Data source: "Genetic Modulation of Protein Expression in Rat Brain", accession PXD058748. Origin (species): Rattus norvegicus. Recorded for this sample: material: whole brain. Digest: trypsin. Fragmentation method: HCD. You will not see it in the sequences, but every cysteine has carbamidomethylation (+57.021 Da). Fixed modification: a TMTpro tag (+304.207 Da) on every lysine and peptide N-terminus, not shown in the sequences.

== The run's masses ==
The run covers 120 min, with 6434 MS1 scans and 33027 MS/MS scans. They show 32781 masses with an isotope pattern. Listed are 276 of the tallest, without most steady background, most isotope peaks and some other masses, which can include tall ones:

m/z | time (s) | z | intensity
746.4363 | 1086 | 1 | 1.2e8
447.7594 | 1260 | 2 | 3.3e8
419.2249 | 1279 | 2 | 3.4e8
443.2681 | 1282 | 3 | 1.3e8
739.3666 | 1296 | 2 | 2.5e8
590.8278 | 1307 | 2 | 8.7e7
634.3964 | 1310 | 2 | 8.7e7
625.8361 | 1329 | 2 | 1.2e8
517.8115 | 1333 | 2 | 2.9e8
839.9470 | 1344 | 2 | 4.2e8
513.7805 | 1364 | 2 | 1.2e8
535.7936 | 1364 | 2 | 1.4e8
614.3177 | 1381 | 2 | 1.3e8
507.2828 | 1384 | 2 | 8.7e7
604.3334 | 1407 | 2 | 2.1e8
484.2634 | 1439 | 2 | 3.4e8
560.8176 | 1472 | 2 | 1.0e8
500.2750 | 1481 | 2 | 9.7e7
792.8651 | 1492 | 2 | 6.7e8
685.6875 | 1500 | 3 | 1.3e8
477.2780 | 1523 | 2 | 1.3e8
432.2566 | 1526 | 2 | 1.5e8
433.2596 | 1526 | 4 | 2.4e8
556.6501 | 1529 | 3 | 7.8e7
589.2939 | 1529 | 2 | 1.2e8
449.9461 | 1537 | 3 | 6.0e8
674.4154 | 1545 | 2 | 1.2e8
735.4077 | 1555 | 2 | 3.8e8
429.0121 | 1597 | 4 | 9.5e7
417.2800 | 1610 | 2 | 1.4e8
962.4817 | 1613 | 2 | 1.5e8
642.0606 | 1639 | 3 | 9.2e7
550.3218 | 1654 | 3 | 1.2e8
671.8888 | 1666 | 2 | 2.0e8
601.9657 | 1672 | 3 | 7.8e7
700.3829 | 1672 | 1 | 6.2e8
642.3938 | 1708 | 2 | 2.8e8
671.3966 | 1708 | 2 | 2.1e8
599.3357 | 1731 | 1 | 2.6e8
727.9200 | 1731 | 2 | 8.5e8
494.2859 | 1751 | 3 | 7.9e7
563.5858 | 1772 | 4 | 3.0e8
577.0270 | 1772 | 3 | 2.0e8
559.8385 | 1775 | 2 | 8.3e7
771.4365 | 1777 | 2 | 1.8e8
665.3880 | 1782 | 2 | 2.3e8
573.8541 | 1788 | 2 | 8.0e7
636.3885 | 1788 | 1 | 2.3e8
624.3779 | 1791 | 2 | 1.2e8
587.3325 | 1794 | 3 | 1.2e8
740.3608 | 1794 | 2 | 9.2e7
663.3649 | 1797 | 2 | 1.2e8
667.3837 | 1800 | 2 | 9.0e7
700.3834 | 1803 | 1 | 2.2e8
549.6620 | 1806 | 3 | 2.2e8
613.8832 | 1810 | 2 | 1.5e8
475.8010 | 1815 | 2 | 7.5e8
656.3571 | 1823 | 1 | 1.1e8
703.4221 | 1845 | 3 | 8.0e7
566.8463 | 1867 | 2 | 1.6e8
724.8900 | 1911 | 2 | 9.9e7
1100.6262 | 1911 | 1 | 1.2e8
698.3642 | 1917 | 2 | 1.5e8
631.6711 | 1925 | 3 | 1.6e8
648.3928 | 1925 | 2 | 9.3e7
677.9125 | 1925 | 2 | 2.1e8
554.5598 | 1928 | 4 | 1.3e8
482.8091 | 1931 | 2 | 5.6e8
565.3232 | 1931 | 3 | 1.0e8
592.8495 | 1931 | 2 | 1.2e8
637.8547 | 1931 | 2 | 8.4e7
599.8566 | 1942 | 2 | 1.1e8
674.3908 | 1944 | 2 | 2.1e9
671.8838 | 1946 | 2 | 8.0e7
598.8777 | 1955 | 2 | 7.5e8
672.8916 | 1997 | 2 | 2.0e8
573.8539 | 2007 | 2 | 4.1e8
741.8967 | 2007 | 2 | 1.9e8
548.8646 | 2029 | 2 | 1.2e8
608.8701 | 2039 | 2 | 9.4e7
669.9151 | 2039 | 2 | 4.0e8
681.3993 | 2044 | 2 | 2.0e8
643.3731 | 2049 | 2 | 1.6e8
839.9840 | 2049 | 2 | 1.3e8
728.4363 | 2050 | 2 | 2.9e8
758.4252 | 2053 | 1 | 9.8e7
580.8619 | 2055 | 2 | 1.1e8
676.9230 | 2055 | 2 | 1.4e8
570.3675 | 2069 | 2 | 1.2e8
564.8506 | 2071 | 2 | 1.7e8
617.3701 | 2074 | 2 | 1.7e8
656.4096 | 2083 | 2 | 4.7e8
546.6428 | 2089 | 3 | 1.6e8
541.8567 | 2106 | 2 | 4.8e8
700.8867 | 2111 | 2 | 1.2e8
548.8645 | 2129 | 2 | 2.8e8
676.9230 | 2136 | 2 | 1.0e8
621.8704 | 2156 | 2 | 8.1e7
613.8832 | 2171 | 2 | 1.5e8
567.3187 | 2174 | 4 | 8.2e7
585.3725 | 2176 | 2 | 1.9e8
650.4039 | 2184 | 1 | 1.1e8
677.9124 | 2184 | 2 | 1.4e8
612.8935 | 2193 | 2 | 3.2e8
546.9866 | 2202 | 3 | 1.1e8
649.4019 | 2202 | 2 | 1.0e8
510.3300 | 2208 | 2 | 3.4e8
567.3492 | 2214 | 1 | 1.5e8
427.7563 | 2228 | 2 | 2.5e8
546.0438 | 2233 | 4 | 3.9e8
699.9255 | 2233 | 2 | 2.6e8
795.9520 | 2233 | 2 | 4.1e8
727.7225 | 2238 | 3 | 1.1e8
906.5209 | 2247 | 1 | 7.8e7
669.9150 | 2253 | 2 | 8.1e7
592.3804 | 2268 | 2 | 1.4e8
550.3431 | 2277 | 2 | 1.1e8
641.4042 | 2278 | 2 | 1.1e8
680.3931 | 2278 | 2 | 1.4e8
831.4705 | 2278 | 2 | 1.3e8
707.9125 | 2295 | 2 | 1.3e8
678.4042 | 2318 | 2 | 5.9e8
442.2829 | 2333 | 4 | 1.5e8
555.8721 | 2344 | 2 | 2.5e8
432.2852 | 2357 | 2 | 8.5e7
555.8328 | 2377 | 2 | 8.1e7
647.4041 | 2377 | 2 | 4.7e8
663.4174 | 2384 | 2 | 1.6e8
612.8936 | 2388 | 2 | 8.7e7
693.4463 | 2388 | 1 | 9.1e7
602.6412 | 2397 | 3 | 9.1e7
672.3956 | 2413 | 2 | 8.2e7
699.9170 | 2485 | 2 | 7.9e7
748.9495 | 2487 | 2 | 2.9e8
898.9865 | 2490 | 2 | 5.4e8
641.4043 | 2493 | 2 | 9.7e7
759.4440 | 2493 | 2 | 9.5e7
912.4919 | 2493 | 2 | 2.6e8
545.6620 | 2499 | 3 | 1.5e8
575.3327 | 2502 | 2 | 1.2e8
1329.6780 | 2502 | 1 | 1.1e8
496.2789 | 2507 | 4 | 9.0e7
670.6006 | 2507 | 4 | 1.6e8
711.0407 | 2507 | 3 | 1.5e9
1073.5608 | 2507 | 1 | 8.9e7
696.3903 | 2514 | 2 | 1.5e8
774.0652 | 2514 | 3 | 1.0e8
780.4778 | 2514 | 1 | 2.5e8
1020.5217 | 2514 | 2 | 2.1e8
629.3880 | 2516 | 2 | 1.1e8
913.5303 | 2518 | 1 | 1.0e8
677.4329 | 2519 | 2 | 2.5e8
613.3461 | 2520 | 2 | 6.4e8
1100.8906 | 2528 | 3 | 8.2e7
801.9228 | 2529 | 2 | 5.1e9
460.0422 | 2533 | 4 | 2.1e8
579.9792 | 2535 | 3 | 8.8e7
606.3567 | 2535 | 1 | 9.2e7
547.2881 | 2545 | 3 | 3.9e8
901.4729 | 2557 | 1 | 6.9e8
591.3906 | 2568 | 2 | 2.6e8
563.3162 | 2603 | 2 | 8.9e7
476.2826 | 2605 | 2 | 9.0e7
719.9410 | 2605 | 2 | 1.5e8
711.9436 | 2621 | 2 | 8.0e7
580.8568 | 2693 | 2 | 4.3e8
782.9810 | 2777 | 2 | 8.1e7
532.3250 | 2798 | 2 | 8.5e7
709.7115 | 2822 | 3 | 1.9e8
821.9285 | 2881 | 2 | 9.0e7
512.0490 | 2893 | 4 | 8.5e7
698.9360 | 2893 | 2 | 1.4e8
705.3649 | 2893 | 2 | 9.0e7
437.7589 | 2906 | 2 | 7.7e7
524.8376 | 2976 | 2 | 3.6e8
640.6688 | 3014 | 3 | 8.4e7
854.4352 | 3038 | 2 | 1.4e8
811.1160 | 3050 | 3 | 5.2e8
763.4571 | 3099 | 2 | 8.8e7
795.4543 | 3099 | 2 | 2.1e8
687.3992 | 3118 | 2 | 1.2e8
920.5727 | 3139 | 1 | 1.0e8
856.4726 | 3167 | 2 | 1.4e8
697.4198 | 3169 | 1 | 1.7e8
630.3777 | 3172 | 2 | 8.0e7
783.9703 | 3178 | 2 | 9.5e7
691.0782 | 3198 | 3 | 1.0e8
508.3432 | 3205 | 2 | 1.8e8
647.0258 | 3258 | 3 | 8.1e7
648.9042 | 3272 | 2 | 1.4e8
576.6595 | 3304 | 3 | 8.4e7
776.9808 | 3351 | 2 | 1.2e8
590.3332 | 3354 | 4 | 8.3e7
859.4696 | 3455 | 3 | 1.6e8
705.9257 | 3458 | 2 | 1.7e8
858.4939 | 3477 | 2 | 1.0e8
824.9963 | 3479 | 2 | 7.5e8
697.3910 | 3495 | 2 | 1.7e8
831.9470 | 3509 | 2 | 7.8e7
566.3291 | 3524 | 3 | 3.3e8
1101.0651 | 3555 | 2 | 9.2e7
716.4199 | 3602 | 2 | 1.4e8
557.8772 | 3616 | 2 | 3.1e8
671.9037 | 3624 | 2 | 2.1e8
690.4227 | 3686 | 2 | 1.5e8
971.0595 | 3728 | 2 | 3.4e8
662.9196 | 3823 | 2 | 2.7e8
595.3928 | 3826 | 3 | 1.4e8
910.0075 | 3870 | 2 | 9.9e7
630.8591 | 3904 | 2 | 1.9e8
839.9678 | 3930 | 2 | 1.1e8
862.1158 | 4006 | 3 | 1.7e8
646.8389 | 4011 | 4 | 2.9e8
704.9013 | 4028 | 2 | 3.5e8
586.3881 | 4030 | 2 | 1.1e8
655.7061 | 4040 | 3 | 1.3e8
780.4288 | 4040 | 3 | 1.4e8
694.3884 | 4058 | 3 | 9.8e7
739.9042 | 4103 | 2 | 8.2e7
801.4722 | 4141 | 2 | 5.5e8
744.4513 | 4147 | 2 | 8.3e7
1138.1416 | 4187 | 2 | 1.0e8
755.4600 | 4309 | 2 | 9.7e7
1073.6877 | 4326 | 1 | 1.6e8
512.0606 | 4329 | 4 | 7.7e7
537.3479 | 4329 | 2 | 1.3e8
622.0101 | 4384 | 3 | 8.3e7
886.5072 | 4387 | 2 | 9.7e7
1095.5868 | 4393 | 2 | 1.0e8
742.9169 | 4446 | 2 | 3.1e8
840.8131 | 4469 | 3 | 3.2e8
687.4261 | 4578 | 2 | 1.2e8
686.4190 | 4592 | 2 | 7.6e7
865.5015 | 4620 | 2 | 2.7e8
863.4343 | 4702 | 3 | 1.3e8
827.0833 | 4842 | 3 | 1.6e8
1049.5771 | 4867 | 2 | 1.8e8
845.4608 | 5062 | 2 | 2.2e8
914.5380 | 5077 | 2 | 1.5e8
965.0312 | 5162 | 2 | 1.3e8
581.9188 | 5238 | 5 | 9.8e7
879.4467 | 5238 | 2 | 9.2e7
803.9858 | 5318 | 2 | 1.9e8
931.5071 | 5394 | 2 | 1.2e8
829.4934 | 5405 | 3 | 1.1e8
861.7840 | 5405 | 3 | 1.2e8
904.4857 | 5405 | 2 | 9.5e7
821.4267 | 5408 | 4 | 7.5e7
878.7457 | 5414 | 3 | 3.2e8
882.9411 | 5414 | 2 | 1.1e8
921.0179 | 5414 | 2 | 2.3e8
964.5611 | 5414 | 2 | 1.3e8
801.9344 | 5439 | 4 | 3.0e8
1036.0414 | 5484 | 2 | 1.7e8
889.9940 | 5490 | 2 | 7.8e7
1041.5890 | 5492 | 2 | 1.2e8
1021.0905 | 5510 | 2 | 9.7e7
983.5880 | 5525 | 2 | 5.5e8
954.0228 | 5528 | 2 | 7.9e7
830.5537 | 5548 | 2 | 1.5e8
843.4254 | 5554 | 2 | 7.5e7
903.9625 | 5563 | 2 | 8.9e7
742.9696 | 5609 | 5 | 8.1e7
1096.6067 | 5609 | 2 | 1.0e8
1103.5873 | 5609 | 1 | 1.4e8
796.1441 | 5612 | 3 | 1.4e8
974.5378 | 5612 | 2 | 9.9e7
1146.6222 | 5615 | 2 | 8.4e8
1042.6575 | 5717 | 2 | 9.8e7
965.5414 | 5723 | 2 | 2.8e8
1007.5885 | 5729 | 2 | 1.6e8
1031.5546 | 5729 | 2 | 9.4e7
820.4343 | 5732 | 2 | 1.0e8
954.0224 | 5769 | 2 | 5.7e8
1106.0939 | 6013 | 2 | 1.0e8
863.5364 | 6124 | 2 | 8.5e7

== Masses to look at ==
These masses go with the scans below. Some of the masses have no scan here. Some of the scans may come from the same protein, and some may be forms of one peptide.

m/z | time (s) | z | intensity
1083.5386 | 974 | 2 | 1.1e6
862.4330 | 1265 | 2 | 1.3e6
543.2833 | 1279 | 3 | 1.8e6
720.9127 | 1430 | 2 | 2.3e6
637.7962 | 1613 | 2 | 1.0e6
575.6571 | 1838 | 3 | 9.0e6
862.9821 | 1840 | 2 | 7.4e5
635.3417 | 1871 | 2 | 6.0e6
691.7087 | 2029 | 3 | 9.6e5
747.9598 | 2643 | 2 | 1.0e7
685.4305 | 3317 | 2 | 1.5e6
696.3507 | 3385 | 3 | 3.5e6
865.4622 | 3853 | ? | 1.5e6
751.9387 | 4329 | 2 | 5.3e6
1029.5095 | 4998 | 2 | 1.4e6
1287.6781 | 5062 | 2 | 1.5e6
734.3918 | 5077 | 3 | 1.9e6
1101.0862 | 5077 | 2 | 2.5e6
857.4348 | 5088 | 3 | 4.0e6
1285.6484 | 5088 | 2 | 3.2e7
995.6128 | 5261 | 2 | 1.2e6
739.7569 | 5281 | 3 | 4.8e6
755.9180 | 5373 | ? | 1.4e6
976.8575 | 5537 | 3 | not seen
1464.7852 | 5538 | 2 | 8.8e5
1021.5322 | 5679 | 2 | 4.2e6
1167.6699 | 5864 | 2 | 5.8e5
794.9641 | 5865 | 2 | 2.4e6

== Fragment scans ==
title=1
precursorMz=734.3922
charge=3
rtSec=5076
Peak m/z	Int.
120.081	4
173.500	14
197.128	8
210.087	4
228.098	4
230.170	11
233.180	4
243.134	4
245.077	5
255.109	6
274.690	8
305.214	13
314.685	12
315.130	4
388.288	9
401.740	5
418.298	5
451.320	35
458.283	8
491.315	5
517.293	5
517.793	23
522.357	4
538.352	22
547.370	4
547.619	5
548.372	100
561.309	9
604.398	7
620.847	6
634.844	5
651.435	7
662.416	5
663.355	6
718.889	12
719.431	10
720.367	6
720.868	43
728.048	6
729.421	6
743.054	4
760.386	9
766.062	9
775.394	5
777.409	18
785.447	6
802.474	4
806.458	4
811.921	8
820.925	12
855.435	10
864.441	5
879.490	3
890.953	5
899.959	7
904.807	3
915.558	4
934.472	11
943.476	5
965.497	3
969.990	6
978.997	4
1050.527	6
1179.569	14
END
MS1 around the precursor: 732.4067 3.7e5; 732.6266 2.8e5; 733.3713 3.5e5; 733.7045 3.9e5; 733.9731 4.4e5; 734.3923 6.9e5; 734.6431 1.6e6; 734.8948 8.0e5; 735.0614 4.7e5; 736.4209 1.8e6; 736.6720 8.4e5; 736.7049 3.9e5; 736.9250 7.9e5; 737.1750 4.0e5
Peaks accounted for:
y1 +K	451.320
y2 +S	538.352
y3 +L	651.435
b2 +SV	491.315
b3 +L	604.398
b4 +D	719.431
b5 +S	806.458
b7 +ED	1050.527
b8 +E	1179.569
cleaved tag	305.214
Proposed peptide: SVLDSEDEIEELSK
Estimated confidence: high, 99%
Protein: Chitinase domain-containing protein 1 (Chid1, A0JPQ9)

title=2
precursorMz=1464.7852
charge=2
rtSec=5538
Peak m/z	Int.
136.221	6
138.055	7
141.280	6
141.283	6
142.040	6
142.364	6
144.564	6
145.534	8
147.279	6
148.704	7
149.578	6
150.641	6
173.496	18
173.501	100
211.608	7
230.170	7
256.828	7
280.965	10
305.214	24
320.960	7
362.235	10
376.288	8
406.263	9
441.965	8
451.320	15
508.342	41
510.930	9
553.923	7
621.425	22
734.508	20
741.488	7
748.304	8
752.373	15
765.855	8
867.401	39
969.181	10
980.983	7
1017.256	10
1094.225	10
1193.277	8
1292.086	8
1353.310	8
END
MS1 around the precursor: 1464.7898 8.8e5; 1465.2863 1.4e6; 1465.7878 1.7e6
Peaks accounted for:
y1 +K	451.320
y2 +G	508.342
y3 +L	621.425
y4 +L	734.508
b1 +T	406.263
b5	752.373
b6 +D	867.401
cleaved tag	305.214
Proposed peptide: TSGSDDPGLSSSTDSAQALILLGK
Estimated confidence: fairly high, 90%
Protein: EH domain binding protein 1 (Ehbp1, F1LVX2)

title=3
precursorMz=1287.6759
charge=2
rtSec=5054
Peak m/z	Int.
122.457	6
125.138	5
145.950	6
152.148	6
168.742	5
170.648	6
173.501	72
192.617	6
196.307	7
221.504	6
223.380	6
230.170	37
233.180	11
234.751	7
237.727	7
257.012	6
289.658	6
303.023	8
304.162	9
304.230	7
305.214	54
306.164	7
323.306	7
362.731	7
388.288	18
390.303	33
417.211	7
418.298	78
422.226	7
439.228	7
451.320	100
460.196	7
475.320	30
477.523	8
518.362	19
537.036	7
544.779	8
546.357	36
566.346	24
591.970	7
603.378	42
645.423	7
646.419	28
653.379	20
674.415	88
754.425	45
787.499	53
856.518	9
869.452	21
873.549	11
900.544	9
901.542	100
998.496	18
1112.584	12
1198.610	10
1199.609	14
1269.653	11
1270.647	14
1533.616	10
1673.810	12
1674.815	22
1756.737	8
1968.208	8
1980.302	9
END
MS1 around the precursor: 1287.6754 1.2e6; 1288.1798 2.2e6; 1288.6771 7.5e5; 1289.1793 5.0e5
Peaks accounted for:
y1 +K	451.320
y2 +D	566.346
y3 +S	653.379
y4 +T	754.425
y5 +D	869.452
y6 +E	998.496
y8 +SL	1198.610
y9 +A	1269.653
y13	1673.810
b1 +L	418.298
b2 +G	475.320
b3 +A	546.357
b4 +G	603.378
b5 +A	674.415
b6 +L	787.499
b7 +N	901.542
a1	390.303
a3	518.362
a5	646.419
a7	873.549
cleaved tag	305.214
y8 isotope	1199.609
y9 isotope	1270.647
y13 isotope	1674.815
Proposed peptide: LGAGALNPGSYASLEDTSDK
Estimated confidence: high, 99%
Protein: CLIP-associating protein 2 (Clasp2, Q99JD4)

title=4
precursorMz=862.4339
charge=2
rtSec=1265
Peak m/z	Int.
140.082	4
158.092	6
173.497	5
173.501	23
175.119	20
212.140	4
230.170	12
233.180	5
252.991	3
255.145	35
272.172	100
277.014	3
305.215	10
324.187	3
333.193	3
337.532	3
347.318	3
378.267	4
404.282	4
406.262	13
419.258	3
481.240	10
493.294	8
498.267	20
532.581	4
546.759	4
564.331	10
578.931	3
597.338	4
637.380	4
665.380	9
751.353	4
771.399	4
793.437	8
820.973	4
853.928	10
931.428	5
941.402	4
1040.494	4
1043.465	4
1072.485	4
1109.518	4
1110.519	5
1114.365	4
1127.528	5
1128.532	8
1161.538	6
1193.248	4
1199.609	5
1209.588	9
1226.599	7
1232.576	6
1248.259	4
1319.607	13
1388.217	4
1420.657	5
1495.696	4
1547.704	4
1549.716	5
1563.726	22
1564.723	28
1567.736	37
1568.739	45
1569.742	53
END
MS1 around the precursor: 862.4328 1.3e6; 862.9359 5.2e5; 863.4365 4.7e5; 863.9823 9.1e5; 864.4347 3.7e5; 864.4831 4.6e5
Peaks accounted for:
y1 +R	175.119
y2 +P	272.172
y4 +PE	498.267
y5 +V	597.338
y7 +SS	771.399
y8 +C	931.428
b1 +T	406.262
b2 +S	493.294
b3 +A	564.331
b4 +T	665.380
b5 +Q	793.437
b7 +CS	1040.494
b8 +S	1127.528
b9 +V	1226.599
y1-NH3	158.092
y2-NH3	255.145
y4-NH3	481.240
b8-H2O	1109.518
a1	378.267
a4	637.380
prec-NH3^2	853.928
cleaved tag	305.215
b8-H2O isotope	1110.519
Proposed peptide: TSATQCSSVPEPR
Estimated confidence: high, 99%
Protein: CUB and Sushi multiple domains 2 (Csmd2, A0ABK0LJ80)

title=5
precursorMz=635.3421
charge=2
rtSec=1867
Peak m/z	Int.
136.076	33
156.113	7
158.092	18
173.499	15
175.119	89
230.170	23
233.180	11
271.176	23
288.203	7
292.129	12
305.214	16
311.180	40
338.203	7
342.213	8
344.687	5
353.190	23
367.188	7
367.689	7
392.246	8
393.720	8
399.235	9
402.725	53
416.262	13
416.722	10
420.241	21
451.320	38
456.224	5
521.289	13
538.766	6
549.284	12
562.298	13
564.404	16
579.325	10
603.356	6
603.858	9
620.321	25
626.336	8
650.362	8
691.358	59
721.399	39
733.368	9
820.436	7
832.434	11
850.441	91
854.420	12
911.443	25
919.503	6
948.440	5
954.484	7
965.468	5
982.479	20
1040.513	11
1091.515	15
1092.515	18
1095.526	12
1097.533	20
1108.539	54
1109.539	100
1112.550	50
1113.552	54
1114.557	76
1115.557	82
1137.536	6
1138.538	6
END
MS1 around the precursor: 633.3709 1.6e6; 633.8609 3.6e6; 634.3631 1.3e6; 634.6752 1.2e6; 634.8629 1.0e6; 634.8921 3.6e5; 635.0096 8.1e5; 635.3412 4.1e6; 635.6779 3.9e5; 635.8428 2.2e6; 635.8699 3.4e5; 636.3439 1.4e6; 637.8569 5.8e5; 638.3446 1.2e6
Peaks accounted for:
y1 +R	175.119
y2 +L	288.203
y4 +GA	416.262
y5 +Y	579.325
y6 +A	650.362
y7 +A	721.399
y8 +E	850.441
b1 +D	420.241
b2 +E	549.284
b3 +A	620.321
b4 +A	691.358
b5 +Y	854.420
b6 +G	911.443
b7 +A	982.479
y1-NH3	158.092
y2-NH3	271.176
y3-NH3	342.213
y4-NH3	399.235
y5-NH3	562.298
y8-H2O	832.434
y8-H2O^2	416.722
a1	392.246
a2	521.289
a7	954.484
prec-H2O^2	626.336
internal AYG	292.129
imm(Y)	136.076
cleaved tag	305.214
Proposed peptide: DEAAYGALR
Estimated confidence: high, 99%
Protein: Proteasome activator complex subunit 2 (Psme2, Q63798)

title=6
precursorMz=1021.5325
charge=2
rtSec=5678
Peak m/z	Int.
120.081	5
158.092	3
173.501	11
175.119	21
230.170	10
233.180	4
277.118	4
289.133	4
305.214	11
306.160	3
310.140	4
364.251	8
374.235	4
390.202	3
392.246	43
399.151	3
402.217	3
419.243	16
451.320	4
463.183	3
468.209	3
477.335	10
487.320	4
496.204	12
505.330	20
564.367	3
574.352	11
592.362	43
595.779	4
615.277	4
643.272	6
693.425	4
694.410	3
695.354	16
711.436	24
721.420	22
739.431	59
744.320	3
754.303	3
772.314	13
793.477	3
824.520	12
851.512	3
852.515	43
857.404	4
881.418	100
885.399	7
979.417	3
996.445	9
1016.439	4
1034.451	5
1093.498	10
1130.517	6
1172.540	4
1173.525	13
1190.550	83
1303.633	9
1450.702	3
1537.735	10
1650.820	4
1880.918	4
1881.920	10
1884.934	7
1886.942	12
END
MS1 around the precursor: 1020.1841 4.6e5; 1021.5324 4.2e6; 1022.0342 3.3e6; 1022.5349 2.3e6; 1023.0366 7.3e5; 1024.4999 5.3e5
Peaks accounted for:
y1 +R	175.119
y2 +M	306.160
y3 +L	419.243
y5 +FE	695.354
y7 +GE	881.418
y8 +D	996.445
y9 +P	1093.498
y10 +P	1190.550
y10^2	595.779
y11 +I	1303.633
y12 +F	1450.702
y13 +S	1537.735
y14 +I	1650.820
b1 +S	392.246
b2 +I	505.330
b3 +S	592.362
b4 +F	739.431
b5 +I	852.515
y1-NH3	158.092
y2-NH3	289.133
y3-NH3	402.217
y8-NH3	979.417
y10-H2O	1172.540
y10-NH3	1173.525
b2-H2O	487.320
b3-H2O	574.352
b4-H2O	721.420
a1	364.251
a2	477.335
a3	564.367
a4	711.436
a5	824.520
internal EF	277.118
internal PPD	310.140
internal FEL	390.202
internal PDGE	399.151
internal GEFE	463.183
internal PPDGE	496.204
internal PPDGEF	643.272
imm(F)	120.081
cleaved tag	305.214
Proposed peptide: SISFIPPDGEFELMR
Estimated confidence: high, 99%
Protein: AP-2 complex subunit mu (Ap2m1, P84092)

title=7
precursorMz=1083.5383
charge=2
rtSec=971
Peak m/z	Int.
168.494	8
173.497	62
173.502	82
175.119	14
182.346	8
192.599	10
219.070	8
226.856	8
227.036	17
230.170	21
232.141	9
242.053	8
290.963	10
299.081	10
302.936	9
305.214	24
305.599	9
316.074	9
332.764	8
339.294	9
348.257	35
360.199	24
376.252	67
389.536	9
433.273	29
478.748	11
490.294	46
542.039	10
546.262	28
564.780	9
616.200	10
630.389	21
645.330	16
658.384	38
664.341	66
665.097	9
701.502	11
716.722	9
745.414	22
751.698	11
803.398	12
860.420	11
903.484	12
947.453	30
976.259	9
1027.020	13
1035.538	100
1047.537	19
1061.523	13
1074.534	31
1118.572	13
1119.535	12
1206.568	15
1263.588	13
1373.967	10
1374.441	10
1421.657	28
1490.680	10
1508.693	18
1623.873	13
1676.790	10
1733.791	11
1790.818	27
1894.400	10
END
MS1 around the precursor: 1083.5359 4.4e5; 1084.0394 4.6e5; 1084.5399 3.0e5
Peaks accounted for:
y1 +R	175.119
y2 +G	232.141
y3 +Q	360.199
y5 +GE	546.262
y6 +V	645.330
y8 +GT	803.398
y9 +G	860.420
y10 +S	947.453
y12 +AT	1119.535
y13 +S	1206.568
y14 +G	1263.588
y16 +GT	1421.657
y17 +S	1508.693
y19 +PA	1676.790
y20 +G	1733.791
y21 +G	1790.818
b1 +A	376.252
b2 +G	433.273
b3 +G	490.294
b5 +PA	658.384
b6 +S	745.414
b8 +GT	903.484
b10 +GS	1047.537
b11 +A	1118.572
y17-H2O	1490.680
a1	348.257
a5	630.389
prec-H2O^2	1074.534
cleaved tag	305.214
Proposed peptide: AGGPASGTGSATSGGTVGEQGR
Estimated confidence: high, 99%
Protein: Gap junction gamma-2 protein (Gjc2, Q80XF7)

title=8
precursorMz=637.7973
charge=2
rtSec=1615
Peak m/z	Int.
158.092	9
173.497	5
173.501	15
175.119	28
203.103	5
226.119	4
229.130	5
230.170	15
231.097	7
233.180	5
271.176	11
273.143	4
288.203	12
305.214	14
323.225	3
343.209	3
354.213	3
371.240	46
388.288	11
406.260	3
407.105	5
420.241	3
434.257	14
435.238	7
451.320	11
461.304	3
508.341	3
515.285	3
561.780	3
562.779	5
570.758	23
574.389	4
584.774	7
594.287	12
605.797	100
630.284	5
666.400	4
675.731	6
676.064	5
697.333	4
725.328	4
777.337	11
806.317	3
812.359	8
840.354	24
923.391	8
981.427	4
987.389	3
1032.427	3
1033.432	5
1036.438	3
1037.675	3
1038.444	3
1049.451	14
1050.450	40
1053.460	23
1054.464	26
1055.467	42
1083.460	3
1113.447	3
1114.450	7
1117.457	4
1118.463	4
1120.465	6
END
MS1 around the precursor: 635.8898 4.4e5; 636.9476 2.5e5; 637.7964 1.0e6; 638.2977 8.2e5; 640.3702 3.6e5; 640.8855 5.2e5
Peaks accounted for:
y1 +R	175.119
y2 +L	288.203
y3 +M(ox)	435.238
b1 +E	434.257
b2 +C	594.287
b3 +M	725.328
b4 +D	840.354
b5 +M(ox)	987.389
y1-NH3	158.092
y2-NH3	271.176
y3-CH4SO	371.240
y6-CH4SO	777.337
b5-CH4SO	923.391
a1	406.260
a3	697.333
a4	812.359
prec-CH4SO^2	605.797
cleaved tag	305.214
Proposed peptide: ECMDM(ox)LR
Estimated confidence: high, 99%
Protein: Glutaminase kidney isoform, mitochondrial (Gls, P13264)

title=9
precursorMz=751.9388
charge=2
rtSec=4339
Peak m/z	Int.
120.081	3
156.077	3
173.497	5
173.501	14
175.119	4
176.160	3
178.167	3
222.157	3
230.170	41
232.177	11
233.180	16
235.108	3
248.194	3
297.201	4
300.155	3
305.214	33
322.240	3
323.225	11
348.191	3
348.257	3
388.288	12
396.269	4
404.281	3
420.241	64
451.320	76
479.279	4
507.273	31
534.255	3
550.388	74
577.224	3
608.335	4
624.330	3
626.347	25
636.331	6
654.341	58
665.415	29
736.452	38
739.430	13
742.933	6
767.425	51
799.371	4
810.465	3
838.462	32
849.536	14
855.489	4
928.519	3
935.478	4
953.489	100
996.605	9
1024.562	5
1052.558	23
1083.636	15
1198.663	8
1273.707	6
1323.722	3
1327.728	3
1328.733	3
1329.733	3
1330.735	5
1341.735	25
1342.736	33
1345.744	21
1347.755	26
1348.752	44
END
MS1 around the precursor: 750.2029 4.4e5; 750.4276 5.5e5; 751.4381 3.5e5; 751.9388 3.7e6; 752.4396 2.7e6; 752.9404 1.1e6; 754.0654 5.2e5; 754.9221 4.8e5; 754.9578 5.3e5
Peaks accounted for:
y1 +K	451.320
y2 +V	550.388
y3 +D	665.415
y4 +A	736.452
y5 +L	849.536
y6 +F	996.605
y7 +S	1083.636
b1 +D	420.241
b2 +S	507.273
b3 +F	654.341
b4 +L	767.425
b5 +A	838.462
b6 +D	953.489
b7 +V	1052.558
b3-H2O	636.331
b6-H2O	935.478
a2	479.279
a3	626.347
a4	739.430
a5	810.465
a7	1024.562
prec-H2O^2	742.933
internal SF	235.108
internal LAD	300.155
internal SFL	348.191
imm(F)	120.081
cleaved tag	305.214
Proposed peptide: DSFLADVK
Estimated confidence: high, 99%
Protein: Corticosteroid-binding globulin (Serpina6, P31211)

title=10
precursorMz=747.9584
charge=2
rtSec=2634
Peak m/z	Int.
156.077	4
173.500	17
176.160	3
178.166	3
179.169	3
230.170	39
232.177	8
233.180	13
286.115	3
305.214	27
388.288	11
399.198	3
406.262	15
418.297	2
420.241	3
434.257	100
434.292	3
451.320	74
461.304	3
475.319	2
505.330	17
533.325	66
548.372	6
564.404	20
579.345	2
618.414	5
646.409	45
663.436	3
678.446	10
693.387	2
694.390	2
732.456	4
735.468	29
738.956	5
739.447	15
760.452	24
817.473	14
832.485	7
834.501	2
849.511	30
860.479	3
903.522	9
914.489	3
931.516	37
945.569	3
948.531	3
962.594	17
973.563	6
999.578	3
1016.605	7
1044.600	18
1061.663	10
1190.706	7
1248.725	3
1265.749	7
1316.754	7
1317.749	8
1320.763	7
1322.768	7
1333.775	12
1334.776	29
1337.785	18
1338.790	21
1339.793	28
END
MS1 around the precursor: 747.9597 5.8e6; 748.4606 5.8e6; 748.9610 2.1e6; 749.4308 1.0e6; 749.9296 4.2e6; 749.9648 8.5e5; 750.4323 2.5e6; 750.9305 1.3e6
Peaks accounted for:
y1 +K	451.320
y2 +I	564.404
y3 +N	678.446
y4 +G	735.468
y5 +N	849.511
y6 +I	962.594
y7 +V	1061.663
b1 +E	434.257
b2 +V	533.325
b3 +I	646.409
b4 +N	760.452
b5 +G	817.473
b6 +N	931.516
b7 +I	1044.600
y1-NH3	434.292
y5-NH3	832.485
y6-NH3	945.569
b6-NH3	914.489
a1	406.262
a2	505.330
a3	618.414
a4	732.456
a6	903.522
a7	1016.605
prec-H2O^2	738.956
prec-NH3^2	739.447
internal NGN	286.115
internal INGN	399.198
cleaved tag	305.214
Proposed peptide: EVINGNIK
Estimated confidence: high, 99%
Protein: Eukaryotic translation initiation factor 3 subunit G (Eif3g, Q5RK09)

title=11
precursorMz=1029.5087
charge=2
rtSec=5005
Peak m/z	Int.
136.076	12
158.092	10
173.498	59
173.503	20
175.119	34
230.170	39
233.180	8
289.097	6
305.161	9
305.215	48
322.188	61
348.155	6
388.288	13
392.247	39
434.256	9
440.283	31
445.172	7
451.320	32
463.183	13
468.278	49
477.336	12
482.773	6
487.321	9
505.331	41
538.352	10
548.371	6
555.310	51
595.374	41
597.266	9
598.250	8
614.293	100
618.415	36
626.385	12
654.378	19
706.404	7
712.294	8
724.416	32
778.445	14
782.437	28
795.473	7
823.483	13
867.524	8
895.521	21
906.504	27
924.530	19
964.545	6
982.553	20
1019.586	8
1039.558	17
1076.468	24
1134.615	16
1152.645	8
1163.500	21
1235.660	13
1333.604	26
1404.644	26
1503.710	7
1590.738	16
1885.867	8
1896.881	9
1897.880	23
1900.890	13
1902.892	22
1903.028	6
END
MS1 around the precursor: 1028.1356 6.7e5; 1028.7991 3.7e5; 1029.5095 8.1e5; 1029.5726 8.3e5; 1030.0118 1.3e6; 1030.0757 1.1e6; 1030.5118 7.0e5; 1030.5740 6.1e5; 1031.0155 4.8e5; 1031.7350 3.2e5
Peaks accounted for:
y1 +R	175.119
y2 +F	322.188
y4 +YE	614.293
y8	1076.468
y9 +S	1163.500
y11 +GL	1333.604
y12 +A	1404.644
y13 +V	1503.710
y14 +S	1590.738
b1 +Y	468.278
b2 +S	555.310
b3 +V	654.378
b5 +AG	782.437
b6 +L	895.521
b7 +S	982.553
y1-NH3	158.092
y2-NH3	305.161
y4-NH3	597.266
y5-NH3	712.294
b7-H2O	964.545
a1	440.283
a3	626.385
a6	867.524
internal SPY	348.155
internal PYSD	463.183
imm(Y)	136.076
cleaved tag	305.215
Proposed peptide: YSVAGLSPYSDYEFR
Estimated confidence: high, 99%
Protein: protein-tyrosine-phosphatase (Ptprd, A0ABK0LD14)
Probable second peptide in the scan: SIICQIDTVEGSK (2+), giving y1 451.320, b2 505.331, y2 538.352, y3 595.374, b3 618.415, y4 724.416, b4 778.445, y5 823.483, b5 906.504, y6 924.530, b6 1019.586, y7 1039.558, b7 1134.615, y8 1152.645, b8 1235.660

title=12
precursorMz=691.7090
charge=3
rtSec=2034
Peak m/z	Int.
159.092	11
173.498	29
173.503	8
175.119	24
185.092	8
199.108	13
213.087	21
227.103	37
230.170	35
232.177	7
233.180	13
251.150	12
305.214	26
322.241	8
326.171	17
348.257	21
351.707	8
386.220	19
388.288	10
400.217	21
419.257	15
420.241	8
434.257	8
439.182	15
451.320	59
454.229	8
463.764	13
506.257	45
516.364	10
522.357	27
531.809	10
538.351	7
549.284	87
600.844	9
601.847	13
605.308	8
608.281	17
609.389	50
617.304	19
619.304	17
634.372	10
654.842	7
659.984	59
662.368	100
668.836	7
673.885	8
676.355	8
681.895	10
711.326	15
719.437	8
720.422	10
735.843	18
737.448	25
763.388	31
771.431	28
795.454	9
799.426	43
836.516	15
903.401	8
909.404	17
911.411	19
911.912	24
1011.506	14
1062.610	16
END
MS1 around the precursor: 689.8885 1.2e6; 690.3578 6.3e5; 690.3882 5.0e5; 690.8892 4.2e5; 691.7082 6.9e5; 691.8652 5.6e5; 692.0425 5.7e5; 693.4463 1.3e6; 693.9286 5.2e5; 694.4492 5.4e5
Peaks accounted for:
y1 +K	451.320
y2 +A	522.357
y3 +S	609.389
y4 +Q	737.448
y5 +V	836.516
y7 +PE	1062.610
y7^2	531.809
b1 +E	434.257
b2 +D	549.284
b3 +L	662.368
b4 +H	799.426
b4^2	400.217
b6 +PD	1011.506
b6^2	506.257
b8^2 +PE	619.304
b9^2 +V	668.836
y4-H2O	719.437
y4-NH3	720.422
a3	634.372
a4	771.431
internal PD-CO	185.092
internal PE-CO	199.108
internal PD	213.087
internal PE	227.103
internal LH	251.150
internal PEV	326.171
internal PDPE	439.182
internal PEVQ	454.229
cleaved tag	305.214
Proposed peptide: EDLHPDPEVQSAK
Estimated confidence: high, 99%
Protein: Neural cell adhesion molecule L1-like protein (Chl1, A0A8I6A9A6)

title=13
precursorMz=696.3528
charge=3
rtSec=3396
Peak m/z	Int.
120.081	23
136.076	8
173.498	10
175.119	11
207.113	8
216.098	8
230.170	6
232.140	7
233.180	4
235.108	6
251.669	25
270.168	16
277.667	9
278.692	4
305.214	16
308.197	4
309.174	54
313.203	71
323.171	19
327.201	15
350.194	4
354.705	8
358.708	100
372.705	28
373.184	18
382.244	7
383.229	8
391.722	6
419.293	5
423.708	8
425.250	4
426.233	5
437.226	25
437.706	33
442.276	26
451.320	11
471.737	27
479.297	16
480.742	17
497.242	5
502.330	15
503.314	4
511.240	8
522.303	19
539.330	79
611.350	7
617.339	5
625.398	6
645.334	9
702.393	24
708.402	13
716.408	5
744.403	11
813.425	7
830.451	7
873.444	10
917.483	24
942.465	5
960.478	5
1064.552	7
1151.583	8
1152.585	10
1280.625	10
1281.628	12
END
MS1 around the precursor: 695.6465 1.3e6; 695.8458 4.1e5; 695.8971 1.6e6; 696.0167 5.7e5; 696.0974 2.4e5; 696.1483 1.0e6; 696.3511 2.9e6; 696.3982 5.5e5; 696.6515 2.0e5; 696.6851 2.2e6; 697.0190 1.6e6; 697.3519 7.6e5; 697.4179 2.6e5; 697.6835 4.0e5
Peaks accounted for:
y1 +K	451.320
y2 +C	611.350
y3 +P	708.402
y3^2	354.705
b1 +H	442.276
b4^2 +GMD	373.184
b5^2 +E	437.706
b6^2 +F	511.240
imm(F)	120.081
cleaved tag	305.214
Proposed peptide: HGMDEFISASPCK
Estimated confidence: fairly high, 90%
Protein: Calcium dependent secretion activator 2 (Cadps2, A0A8I6GDI0)

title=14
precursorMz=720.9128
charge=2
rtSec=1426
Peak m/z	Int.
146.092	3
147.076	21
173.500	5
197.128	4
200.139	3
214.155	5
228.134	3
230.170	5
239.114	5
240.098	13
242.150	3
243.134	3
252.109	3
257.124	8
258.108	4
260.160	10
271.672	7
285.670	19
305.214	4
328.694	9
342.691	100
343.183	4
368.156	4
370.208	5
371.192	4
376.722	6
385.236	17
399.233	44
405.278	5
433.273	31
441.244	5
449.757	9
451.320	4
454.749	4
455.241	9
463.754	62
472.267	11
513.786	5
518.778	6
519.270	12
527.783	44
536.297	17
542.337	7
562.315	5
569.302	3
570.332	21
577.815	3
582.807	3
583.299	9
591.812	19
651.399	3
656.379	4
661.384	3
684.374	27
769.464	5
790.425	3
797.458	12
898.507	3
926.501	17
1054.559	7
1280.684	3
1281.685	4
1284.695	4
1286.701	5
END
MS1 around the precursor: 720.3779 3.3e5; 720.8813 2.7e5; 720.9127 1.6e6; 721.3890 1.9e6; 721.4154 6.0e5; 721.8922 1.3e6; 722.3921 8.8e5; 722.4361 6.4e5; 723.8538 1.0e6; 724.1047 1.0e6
Peaks accounted for:
y1 +K	451.320
y3 +AE	651.399
b1 +Q	433.273
b2 +E	562.315
b3 +V	661.384
b4 +E	790.425
a1	405.278
cleaved tag	305.214
Proposed peptide: QEVEAEK
Estimated confidence: fairly high, 90%
Protein: Pleckstrin homology domain containing A6 (Plekha6, A0A8I6AI30)

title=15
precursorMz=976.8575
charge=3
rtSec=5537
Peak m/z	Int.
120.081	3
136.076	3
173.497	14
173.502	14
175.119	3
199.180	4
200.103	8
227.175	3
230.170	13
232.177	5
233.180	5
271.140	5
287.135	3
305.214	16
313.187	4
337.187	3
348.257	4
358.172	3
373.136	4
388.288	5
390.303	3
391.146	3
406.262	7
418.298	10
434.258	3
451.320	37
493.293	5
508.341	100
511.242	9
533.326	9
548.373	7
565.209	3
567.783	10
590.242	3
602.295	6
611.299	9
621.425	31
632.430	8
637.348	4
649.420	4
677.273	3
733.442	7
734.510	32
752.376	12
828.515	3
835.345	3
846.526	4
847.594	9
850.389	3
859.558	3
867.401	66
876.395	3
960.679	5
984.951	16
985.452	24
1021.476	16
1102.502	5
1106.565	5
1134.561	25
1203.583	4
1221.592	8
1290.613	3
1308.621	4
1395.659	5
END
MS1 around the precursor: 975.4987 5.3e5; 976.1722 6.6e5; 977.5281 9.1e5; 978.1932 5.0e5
The same neutral mass as scan 2, in a different charge state and at about the same time. The peaks in common include that scan's b1, b5, b6, y1, y2, y3 and y4.
Peaks accounted for:
y1 +K	451.320
y2 +G	508.341
y3 +L	621.425
y4 +L	734.510
y5 +I	847.594
y6 +L	960.679
b1 +T	406.262
b2 +S	493.293
b4 +GS	637.348
b5 +D	752.376
b6 +D	867.401
b8 +PG	1021.476
b9 +L	1134.561
b10 +S	1221.592
b11 +S	1308.621
b12 +S	1395.659
b10-H2O	1203.583
b11-H2O	1290.613
a9	1106.565
internal LI-CO	199.180
internal AQ	200.103
internal LI	227.175
internal AQA	271.140
internal SAQ	287.135
internal QAL	313.187
internal SAQA	358.172
internal SSTD	391.146
cleaved tag	305.214
Proposed peptide: TSGSDDPGLSSSTDSAQALILLGK
Estimated confidence: high, 99%
Protein: EH domain binding protein 1 (Ehbp1, F1LVX2)

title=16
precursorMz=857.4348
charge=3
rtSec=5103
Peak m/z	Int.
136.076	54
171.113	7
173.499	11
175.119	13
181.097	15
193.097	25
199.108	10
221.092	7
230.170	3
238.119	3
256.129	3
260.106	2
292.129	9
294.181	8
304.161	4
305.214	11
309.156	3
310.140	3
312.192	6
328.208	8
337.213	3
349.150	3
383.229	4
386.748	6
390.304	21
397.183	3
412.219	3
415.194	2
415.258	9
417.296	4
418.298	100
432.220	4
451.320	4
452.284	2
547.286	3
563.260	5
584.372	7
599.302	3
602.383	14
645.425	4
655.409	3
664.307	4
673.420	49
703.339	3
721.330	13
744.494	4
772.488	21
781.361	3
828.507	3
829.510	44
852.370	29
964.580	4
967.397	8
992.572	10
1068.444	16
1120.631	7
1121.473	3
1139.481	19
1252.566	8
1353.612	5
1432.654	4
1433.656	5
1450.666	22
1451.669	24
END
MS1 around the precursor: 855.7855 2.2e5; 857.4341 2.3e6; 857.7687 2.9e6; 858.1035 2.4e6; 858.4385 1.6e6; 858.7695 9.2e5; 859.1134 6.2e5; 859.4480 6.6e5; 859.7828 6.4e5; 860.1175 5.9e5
Peaks accounted for:
y1 +R	175.119
y2 +E	304.161
y3 +Q	432.220
y4 +M	563.260
y5 +T	664.307
y6 +G	721.330
y7 +M	852.370
y8 +D	967.397
y9 +T	1068.444
y10 +A	1139.481
y11 +L	1252.566
y12 +T	1353.612
y13 +P	1450.666
b1 +I	418.298
b3 +PS	602.383
b4 +A	673.420
b5 +V	772.488
b6 +G	829.510
b7 +Y	992.572
b8 +Q	1120.631
y3-NH3	415.194
y10-H2O	1121.473
y13-H2O	1432.654
b3-H2O	584.372
b4-H2O	655.409
a1	390.304
a4	645.425
a5	744.494
a7	964.580
internal AV	171.113
internal PT-H2O	181.097
internal GY-CO	193.097
internal PT	199.108
internal GY	221.092
internal PSA-H2O	238.119
internal PSA	256.129
internal MQ	260.106
internal YQ	292.129
internal PTL-H2O	294.181
internal PTL	312.192
internal GYQ	349.150
internal PTLA	383.229
internal PSAVG	412.219
internal PTLATD	599.302
imm(Y)	136.076
cleaved tag	305.214
y13-H2O isotope	1433.656
y13 isotope	1451.669
Proposed peptide: IPSAVGYQPTLATDMGTMQER
Estimated confidence: high, 99%
Protein: ATP synthase F(1) complex catalytic subunit beta, mitochondrial (Atp5f1b, P10719)

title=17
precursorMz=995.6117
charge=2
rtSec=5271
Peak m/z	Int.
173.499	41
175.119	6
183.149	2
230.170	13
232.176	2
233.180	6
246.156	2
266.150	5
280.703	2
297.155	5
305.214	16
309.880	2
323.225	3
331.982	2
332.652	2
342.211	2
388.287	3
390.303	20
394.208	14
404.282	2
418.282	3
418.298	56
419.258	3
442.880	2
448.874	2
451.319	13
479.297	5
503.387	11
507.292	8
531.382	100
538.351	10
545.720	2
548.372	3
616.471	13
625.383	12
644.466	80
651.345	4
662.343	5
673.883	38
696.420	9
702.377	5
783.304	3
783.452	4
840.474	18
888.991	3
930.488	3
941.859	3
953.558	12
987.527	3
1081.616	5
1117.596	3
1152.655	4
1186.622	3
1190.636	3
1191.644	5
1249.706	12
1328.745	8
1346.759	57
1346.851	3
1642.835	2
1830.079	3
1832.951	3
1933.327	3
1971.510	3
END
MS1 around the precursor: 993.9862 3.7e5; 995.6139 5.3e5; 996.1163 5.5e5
Peaks accounted for:
y1 +K	451.319
y2 +S	538.351
y3 +S	625.383
y4 +A	696.420
y5 +S	783.452
y6 +G	840.474
y7 +I	953.558
y8 +Q	1081.616
y9 +A	1152.655
y10 +P	1249.706
y11 +P	1346.759
y11^2	673.883
b1 +L	418.298
b2 +L	531.382
b3 +L	644.466
y11-H2O	1328.745
a1	390.303
a2	503.387
a3	616.471
internal PPA	266.150
internal PAQ	297.155
internal PPAQ	394.208
internal PPAQI	507.292
cleaved tag	305.214
Proposed peptide: LLLPPAQIGSASSK
Estimated confidence: high, 99%
Protein: Neural cell adhesion molecule L1-like protein (Chl1, A0A8I6A9A6)

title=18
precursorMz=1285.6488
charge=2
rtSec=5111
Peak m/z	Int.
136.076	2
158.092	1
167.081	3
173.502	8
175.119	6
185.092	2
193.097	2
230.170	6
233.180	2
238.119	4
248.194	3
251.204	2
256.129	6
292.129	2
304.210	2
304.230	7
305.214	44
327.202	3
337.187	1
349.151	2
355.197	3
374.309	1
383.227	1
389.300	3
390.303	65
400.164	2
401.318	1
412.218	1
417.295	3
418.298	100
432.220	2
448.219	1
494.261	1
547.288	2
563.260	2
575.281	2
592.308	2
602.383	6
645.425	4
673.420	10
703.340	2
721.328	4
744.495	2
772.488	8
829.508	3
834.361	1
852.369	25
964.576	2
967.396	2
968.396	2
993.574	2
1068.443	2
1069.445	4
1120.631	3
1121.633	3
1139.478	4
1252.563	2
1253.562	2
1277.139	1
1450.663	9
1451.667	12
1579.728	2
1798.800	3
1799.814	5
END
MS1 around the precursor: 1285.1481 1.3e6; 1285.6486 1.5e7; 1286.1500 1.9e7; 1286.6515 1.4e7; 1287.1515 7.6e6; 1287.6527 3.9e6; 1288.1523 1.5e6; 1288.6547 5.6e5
Same neutral mass as scan 16, in a different charge state and at about the same time. Recurring here: that scan's y4, y6, y7, y8, y9, y10, y11 and y13.
Peaks accounted for:
y1 +R	175.119
y3 +QE	432.220
y4 +M	563.260
y6 +GT	721.328
y7 +M	852.369
y8 +D	967.396
y9 +T	1068.443
y10 +A	1139.478
y11 +L	1252.563
y13 +PT	1450.663
y16 +GYQ	1798.800
b1 +I	418.298
b3 +PS	602.383
b4 +A	673.420
b5 +V	772.488
b6 +G	829.508
b8 +YQ	1120.631
y1-NH3	158.092
y7-H2O	834.361
a1	390.303
a4	645.425
a5	744.495
prec-NH3^2	1277.139
internal PS-H2O	167.081
internal PS	185.092
internal PSA-H2O	238.119
internal PSA	256.129
internal YQ	292.129
internal GYQ	349.151
internal PSAV	355.197
internal PTLA	383.227
internal PSAVG	412.218
internal VGYQ	448.219
internal PSAVGY	575.281
imm(Y)	136.076
cleaved tag	305.214
y8 isotope	968.396
b8 isotope	1121.633
y11 isotope	1253.562
y13 isotope	1451.667
y16 isotope	1799.814
Proposed peptide: IPSAVGYQPTLATDMGTMQER
Estimated confidence: high, 99%
Protein: ATP synthase F(1) complex catalytic subunit beta, mitochondrial (Atp5f1b, P10719)

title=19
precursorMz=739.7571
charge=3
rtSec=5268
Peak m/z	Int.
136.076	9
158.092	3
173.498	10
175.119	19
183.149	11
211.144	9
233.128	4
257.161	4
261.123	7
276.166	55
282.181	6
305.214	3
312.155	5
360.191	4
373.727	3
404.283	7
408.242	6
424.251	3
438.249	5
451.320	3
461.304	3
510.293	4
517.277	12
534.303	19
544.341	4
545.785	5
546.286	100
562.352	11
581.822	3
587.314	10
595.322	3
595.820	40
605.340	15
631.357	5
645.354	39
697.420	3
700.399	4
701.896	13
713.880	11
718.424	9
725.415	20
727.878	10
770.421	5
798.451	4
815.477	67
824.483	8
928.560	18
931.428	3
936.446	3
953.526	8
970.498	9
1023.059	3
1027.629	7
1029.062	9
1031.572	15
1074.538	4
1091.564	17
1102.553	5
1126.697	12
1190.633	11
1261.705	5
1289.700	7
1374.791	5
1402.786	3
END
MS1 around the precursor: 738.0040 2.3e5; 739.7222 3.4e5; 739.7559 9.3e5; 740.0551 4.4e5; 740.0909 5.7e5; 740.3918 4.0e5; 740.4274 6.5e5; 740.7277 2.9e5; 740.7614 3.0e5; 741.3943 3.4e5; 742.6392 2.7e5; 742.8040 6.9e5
Peaks accounted for:
y1 +R	175.119
y4 +PYV	534.303
y5 +A	605.340
y6 +L	718.424
y7 +P	815.477
y7^2	408.242
y8 +L	928.560
y9 +V	1027.629
y10 +V	1126.697
b1 +V	404.283
b4^2 +RGE	373.727
b5^2 +E	438.249
b7 +TD	1091.564
b7^2	546.286
b8 +V	1190.633
b8^2	595.820
b9 +V	1289.700
b9^2	645.354
b10 +L	1402.786
b10^2	701.896
y1-NH3	158.092
y2-NH3	257.161
y4-NH3	517.277
y7-NH3	798.451
b7-NH3	1074.538
a9	1261.705
a10	1374.791
internal LP-CO	183.149
internal LP	211.144
internal PY-CO	233.128
internal PY	261.123
internal PLA	282.181
internal PYV	360.191
imm(Y)	136.076
cleaved tag	305.214
Proposed peptide: VRGEETDVVLPLAPYVR
Estimated confidence: high, 99%
Protein: Neural cell adhesion molecule L1-like protein (Chl1, A0A8I6A9A6)

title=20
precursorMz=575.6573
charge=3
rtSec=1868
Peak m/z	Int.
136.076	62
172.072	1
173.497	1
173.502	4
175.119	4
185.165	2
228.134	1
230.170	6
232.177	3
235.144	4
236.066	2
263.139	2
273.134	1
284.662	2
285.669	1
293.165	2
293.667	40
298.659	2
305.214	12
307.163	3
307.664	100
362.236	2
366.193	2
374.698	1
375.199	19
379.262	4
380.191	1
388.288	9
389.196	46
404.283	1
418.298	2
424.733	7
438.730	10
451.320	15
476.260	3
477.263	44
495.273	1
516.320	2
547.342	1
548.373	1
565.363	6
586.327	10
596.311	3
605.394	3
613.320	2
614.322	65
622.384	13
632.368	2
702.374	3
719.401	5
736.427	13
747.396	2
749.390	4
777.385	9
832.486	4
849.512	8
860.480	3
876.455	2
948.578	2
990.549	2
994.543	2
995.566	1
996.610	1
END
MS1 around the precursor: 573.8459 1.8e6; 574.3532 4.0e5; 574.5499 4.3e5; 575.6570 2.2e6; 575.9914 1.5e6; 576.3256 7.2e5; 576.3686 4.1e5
Peaks accounted for:
y1 +K	451.320
y2 +N	565.363
y3 +G	622.384
y4 +N	736.427
y5 +L	849.512
y6 +V	948.578
b1 +G	362.236
b2 +D	477.263
b3 +H	614.322
b3^2	307.664
b4 +Y	777.385
b4^2	389.196
b5 +V	876.455
b5^2	438.730
b6^2 +L	495.273
y4-NH3	719.401
y5-NH3	832.486
b3-H2O	596.311
b3-H2O^2	298.659
b4-H2O^2	380.191
a3	586.327
a4	749.390
internal NG	172.072
internal LN	228.134
internal YV-CO	235.144
internal YV	263.139
imm(Y)	136.076
cleaved tag	305.214
Proposed peptide: GDHYVLNGNK
Estimated confidence: high, 99%
Protein: Isovaleryl-CoA dehydrogenase, mitochondrial (Ivd, P12007)

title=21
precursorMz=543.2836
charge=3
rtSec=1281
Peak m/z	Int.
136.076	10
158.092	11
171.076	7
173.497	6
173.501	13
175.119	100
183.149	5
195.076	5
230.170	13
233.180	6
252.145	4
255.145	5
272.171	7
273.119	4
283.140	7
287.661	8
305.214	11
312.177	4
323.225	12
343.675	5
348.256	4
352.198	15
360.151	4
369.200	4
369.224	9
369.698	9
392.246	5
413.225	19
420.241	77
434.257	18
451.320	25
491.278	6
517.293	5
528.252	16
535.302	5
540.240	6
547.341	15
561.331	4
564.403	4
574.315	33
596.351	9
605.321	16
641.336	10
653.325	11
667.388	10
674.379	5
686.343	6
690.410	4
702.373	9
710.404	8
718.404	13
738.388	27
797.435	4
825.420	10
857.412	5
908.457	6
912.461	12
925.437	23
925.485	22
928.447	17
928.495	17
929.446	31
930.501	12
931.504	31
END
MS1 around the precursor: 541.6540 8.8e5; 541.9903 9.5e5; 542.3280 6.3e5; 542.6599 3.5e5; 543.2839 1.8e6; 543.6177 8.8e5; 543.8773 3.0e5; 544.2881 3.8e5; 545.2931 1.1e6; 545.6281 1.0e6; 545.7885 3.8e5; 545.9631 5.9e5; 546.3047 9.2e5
Peaks accounted for:
y1 +R	175.119
y2 +H	312.177
y3 +T	413.225
y4 +D	528.252
y5 +L	641.336
y6 +P	738.388
y6^2	369.698
y7 +S	825.420
b1 +D	420.241
b2 +P	517.293
b3 +G	574.315
b4 +Q	702.373
y1-NH3	158.092
y8-H2O	908.457
a1	392.246
a4	674.379
internal PGQ	283.140
cleaved tag	305.214
Proposed peptide: DPGQTSPLDTHR
Estimated confidence: high, 99%
Protein: Pleckstrin homology domain containing A6 (Plekha6, A0A8I6AI30)

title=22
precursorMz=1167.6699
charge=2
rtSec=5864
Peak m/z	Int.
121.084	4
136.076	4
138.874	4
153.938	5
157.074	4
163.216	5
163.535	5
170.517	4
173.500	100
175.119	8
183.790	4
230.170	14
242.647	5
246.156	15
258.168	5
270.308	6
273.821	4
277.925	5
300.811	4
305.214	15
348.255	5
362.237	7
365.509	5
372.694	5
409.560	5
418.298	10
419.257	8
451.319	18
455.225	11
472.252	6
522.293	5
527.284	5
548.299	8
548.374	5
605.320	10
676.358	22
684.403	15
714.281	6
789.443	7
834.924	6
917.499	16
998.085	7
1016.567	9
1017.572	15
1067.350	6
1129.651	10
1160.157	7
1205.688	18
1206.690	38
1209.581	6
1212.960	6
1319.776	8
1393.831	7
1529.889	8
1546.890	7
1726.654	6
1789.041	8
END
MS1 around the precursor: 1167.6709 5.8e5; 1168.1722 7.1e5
Peaks accounted for:
y1 +R	175.119
y2 +A	246.156
y4 +PE	472.252
y6 +VI	684.403
y11	1205.688
b1 +G	362.237
b2 +G	419.257
b3 +E	548.299
b4 +G	605.320
b5 +A	676.358
b6 +L	789.443
b7 +Q	917.499
b8 +V	1016.567
b9 +L	1129.651
y4-NH3	455.225
internal PPLVD	522.293
cleaved tag	305.214
Proposed peptide: GGEGALQVLPPLVDVIPEAR
Estimated confidence: high, 99%
Protein: Intraflagellar transport protein 56 (Ift56, Q5U2N8)

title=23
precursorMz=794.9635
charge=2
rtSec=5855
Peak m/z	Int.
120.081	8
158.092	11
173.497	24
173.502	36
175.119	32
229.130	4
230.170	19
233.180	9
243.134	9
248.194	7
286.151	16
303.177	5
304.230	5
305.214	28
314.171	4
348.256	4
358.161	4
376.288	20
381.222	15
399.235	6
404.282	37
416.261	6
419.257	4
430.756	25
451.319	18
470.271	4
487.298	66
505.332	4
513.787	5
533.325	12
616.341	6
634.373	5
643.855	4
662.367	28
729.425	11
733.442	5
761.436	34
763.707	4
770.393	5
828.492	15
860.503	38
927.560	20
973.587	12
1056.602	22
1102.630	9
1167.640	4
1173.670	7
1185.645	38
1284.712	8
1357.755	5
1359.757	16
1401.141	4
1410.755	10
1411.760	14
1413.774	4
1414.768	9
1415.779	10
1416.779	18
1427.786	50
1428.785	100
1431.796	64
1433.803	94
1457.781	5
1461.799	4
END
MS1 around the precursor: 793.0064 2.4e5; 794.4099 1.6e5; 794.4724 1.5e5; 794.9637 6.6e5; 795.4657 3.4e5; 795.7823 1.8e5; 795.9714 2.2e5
Peaks accounted for:
y1 +R	175.119
y3 +GA	303.177
y4 +I	416.261
y5 +A	487.298
y6 +E	616.341
y7 +L	729.425
y8 +V	828.492
y9 +V	927.560
y10 +E	1056.602
y11 +E	1185.645
b1 +V	404.282
b2 +E	533.325
b3 +E	662.367
b4 +V	761.436
b5 +V	860.503
b6 +L	973.587
b7 +E	1102.630
b8 +A	1173.670
y1-NH3	158.092
y2-NH3	229.130
y3-NH3	286.151
y4-NH3	399.235
y5-NH3	470.271
y11-H2O	1167.640
a1	376.288
a2	505.332
a3	634.373
a4	733.442
internal LE	243.134
internal LEA	314.171
internal EEV	358.161
cleaved tag	305.214
Proposed peptide: VEEVVLEAIGAR
Estimated confidence: high, 99%
Protein: RCG51505, isoform CRA_a (Palm3, A6IYB5)

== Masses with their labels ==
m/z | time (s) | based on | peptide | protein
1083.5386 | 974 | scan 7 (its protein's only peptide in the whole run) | AGGPASGTGSATSGGTVGEQGR | Gjc2 (rests on one peptide)
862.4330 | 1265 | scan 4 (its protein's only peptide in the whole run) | TSATQCSSVPEPR | Csmd2 (rests on one peptide)
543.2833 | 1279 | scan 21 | DPGQTSPLDTHR | Plekha6
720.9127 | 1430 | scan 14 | QEVEAEK | Plekha6
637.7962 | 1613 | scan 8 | ECMDM(ox)LR | Gls
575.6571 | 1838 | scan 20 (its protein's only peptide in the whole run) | GDHYVLNGNK | Ivd (rests on one peptide)
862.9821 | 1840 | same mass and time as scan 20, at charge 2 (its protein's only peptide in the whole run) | GDHYVLNGNK | Ivd (rests on one peptide)
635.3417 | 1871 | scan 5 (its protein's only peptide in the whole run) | DEAAYGALR | Psme2 (rests on one peptide)
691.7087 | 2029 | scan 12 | EDLHPDPEVQSAK | Chl1
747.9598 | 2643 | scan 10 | EVINGNIK | Eif3g
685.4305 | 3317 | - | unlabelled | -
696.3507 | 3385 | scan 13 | HGMDEFISASPCK | Cadps2
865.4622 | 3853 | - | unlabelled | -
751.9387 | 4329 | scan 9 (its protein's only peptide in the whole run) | DSFLADVK | Serpina6 (rests on one peptide)
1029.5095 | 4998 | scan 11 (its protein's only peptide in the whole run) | YSVAGLSPYSDYEFR | Ptprd (rests on one peptide)
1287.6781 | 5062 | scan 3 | LGAGALNPGSYASLEDTSDK | Clasp2
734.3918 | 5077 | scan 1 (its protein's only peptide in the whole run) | SVLDSEDEIEELSK | Chid1 (rests on one peptide)
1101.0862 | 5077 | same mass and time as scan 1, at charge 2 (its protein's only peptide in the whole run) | SVLDSEDEIEELSK | Chid1 (rests on one peptide)
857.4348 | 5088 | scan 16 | IPSAVGYQPTLATDMGTMQER | Atp5f1b
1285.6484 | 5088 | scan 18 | IPSAVGYQPTLATDMGTMQER | Atp5f1b
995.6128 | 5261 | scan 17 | LLLPPAQIGSASSK | Chl1
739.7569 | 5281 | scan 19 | VRGEETDVVLPLAPYVR | Chl1
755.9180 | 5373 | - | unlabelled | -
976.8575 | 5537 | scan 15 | TSGSDDPGLSSSTDSAQALILLGK | Ehbp1
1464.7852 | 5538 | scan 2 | TSGSDDPGLSSSTDSAQALILLGK | Ehbp1
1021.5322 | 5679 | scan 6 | SISFIPPDGEFELMR | Ap2m1
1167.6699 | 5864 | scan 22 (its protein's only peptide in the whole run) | GGEGALQVLPPLVDVIPEAR | Ift56 (rests on one peptide)
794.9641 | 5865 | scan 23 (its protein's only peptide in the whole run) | VEEVVLEAIGAR | Palm3 (rests on one peptide)

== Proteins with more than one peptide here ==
- Scans 12, 17 and 19: 3 peptides of Neural cell adhesion molecule L1-like protein (Chl1, A0A8I6A9A6). These scans cover residues 252-265, 680-696 and 1079-1091 of its 1170 residues.
- Scans 14 and 21: 2 peptides of Pleckstrin homology domain containing A6 (Plekha6, A0A8I6AI30). These scans cover residues 857-868 and 877-883 of its 1171 residues.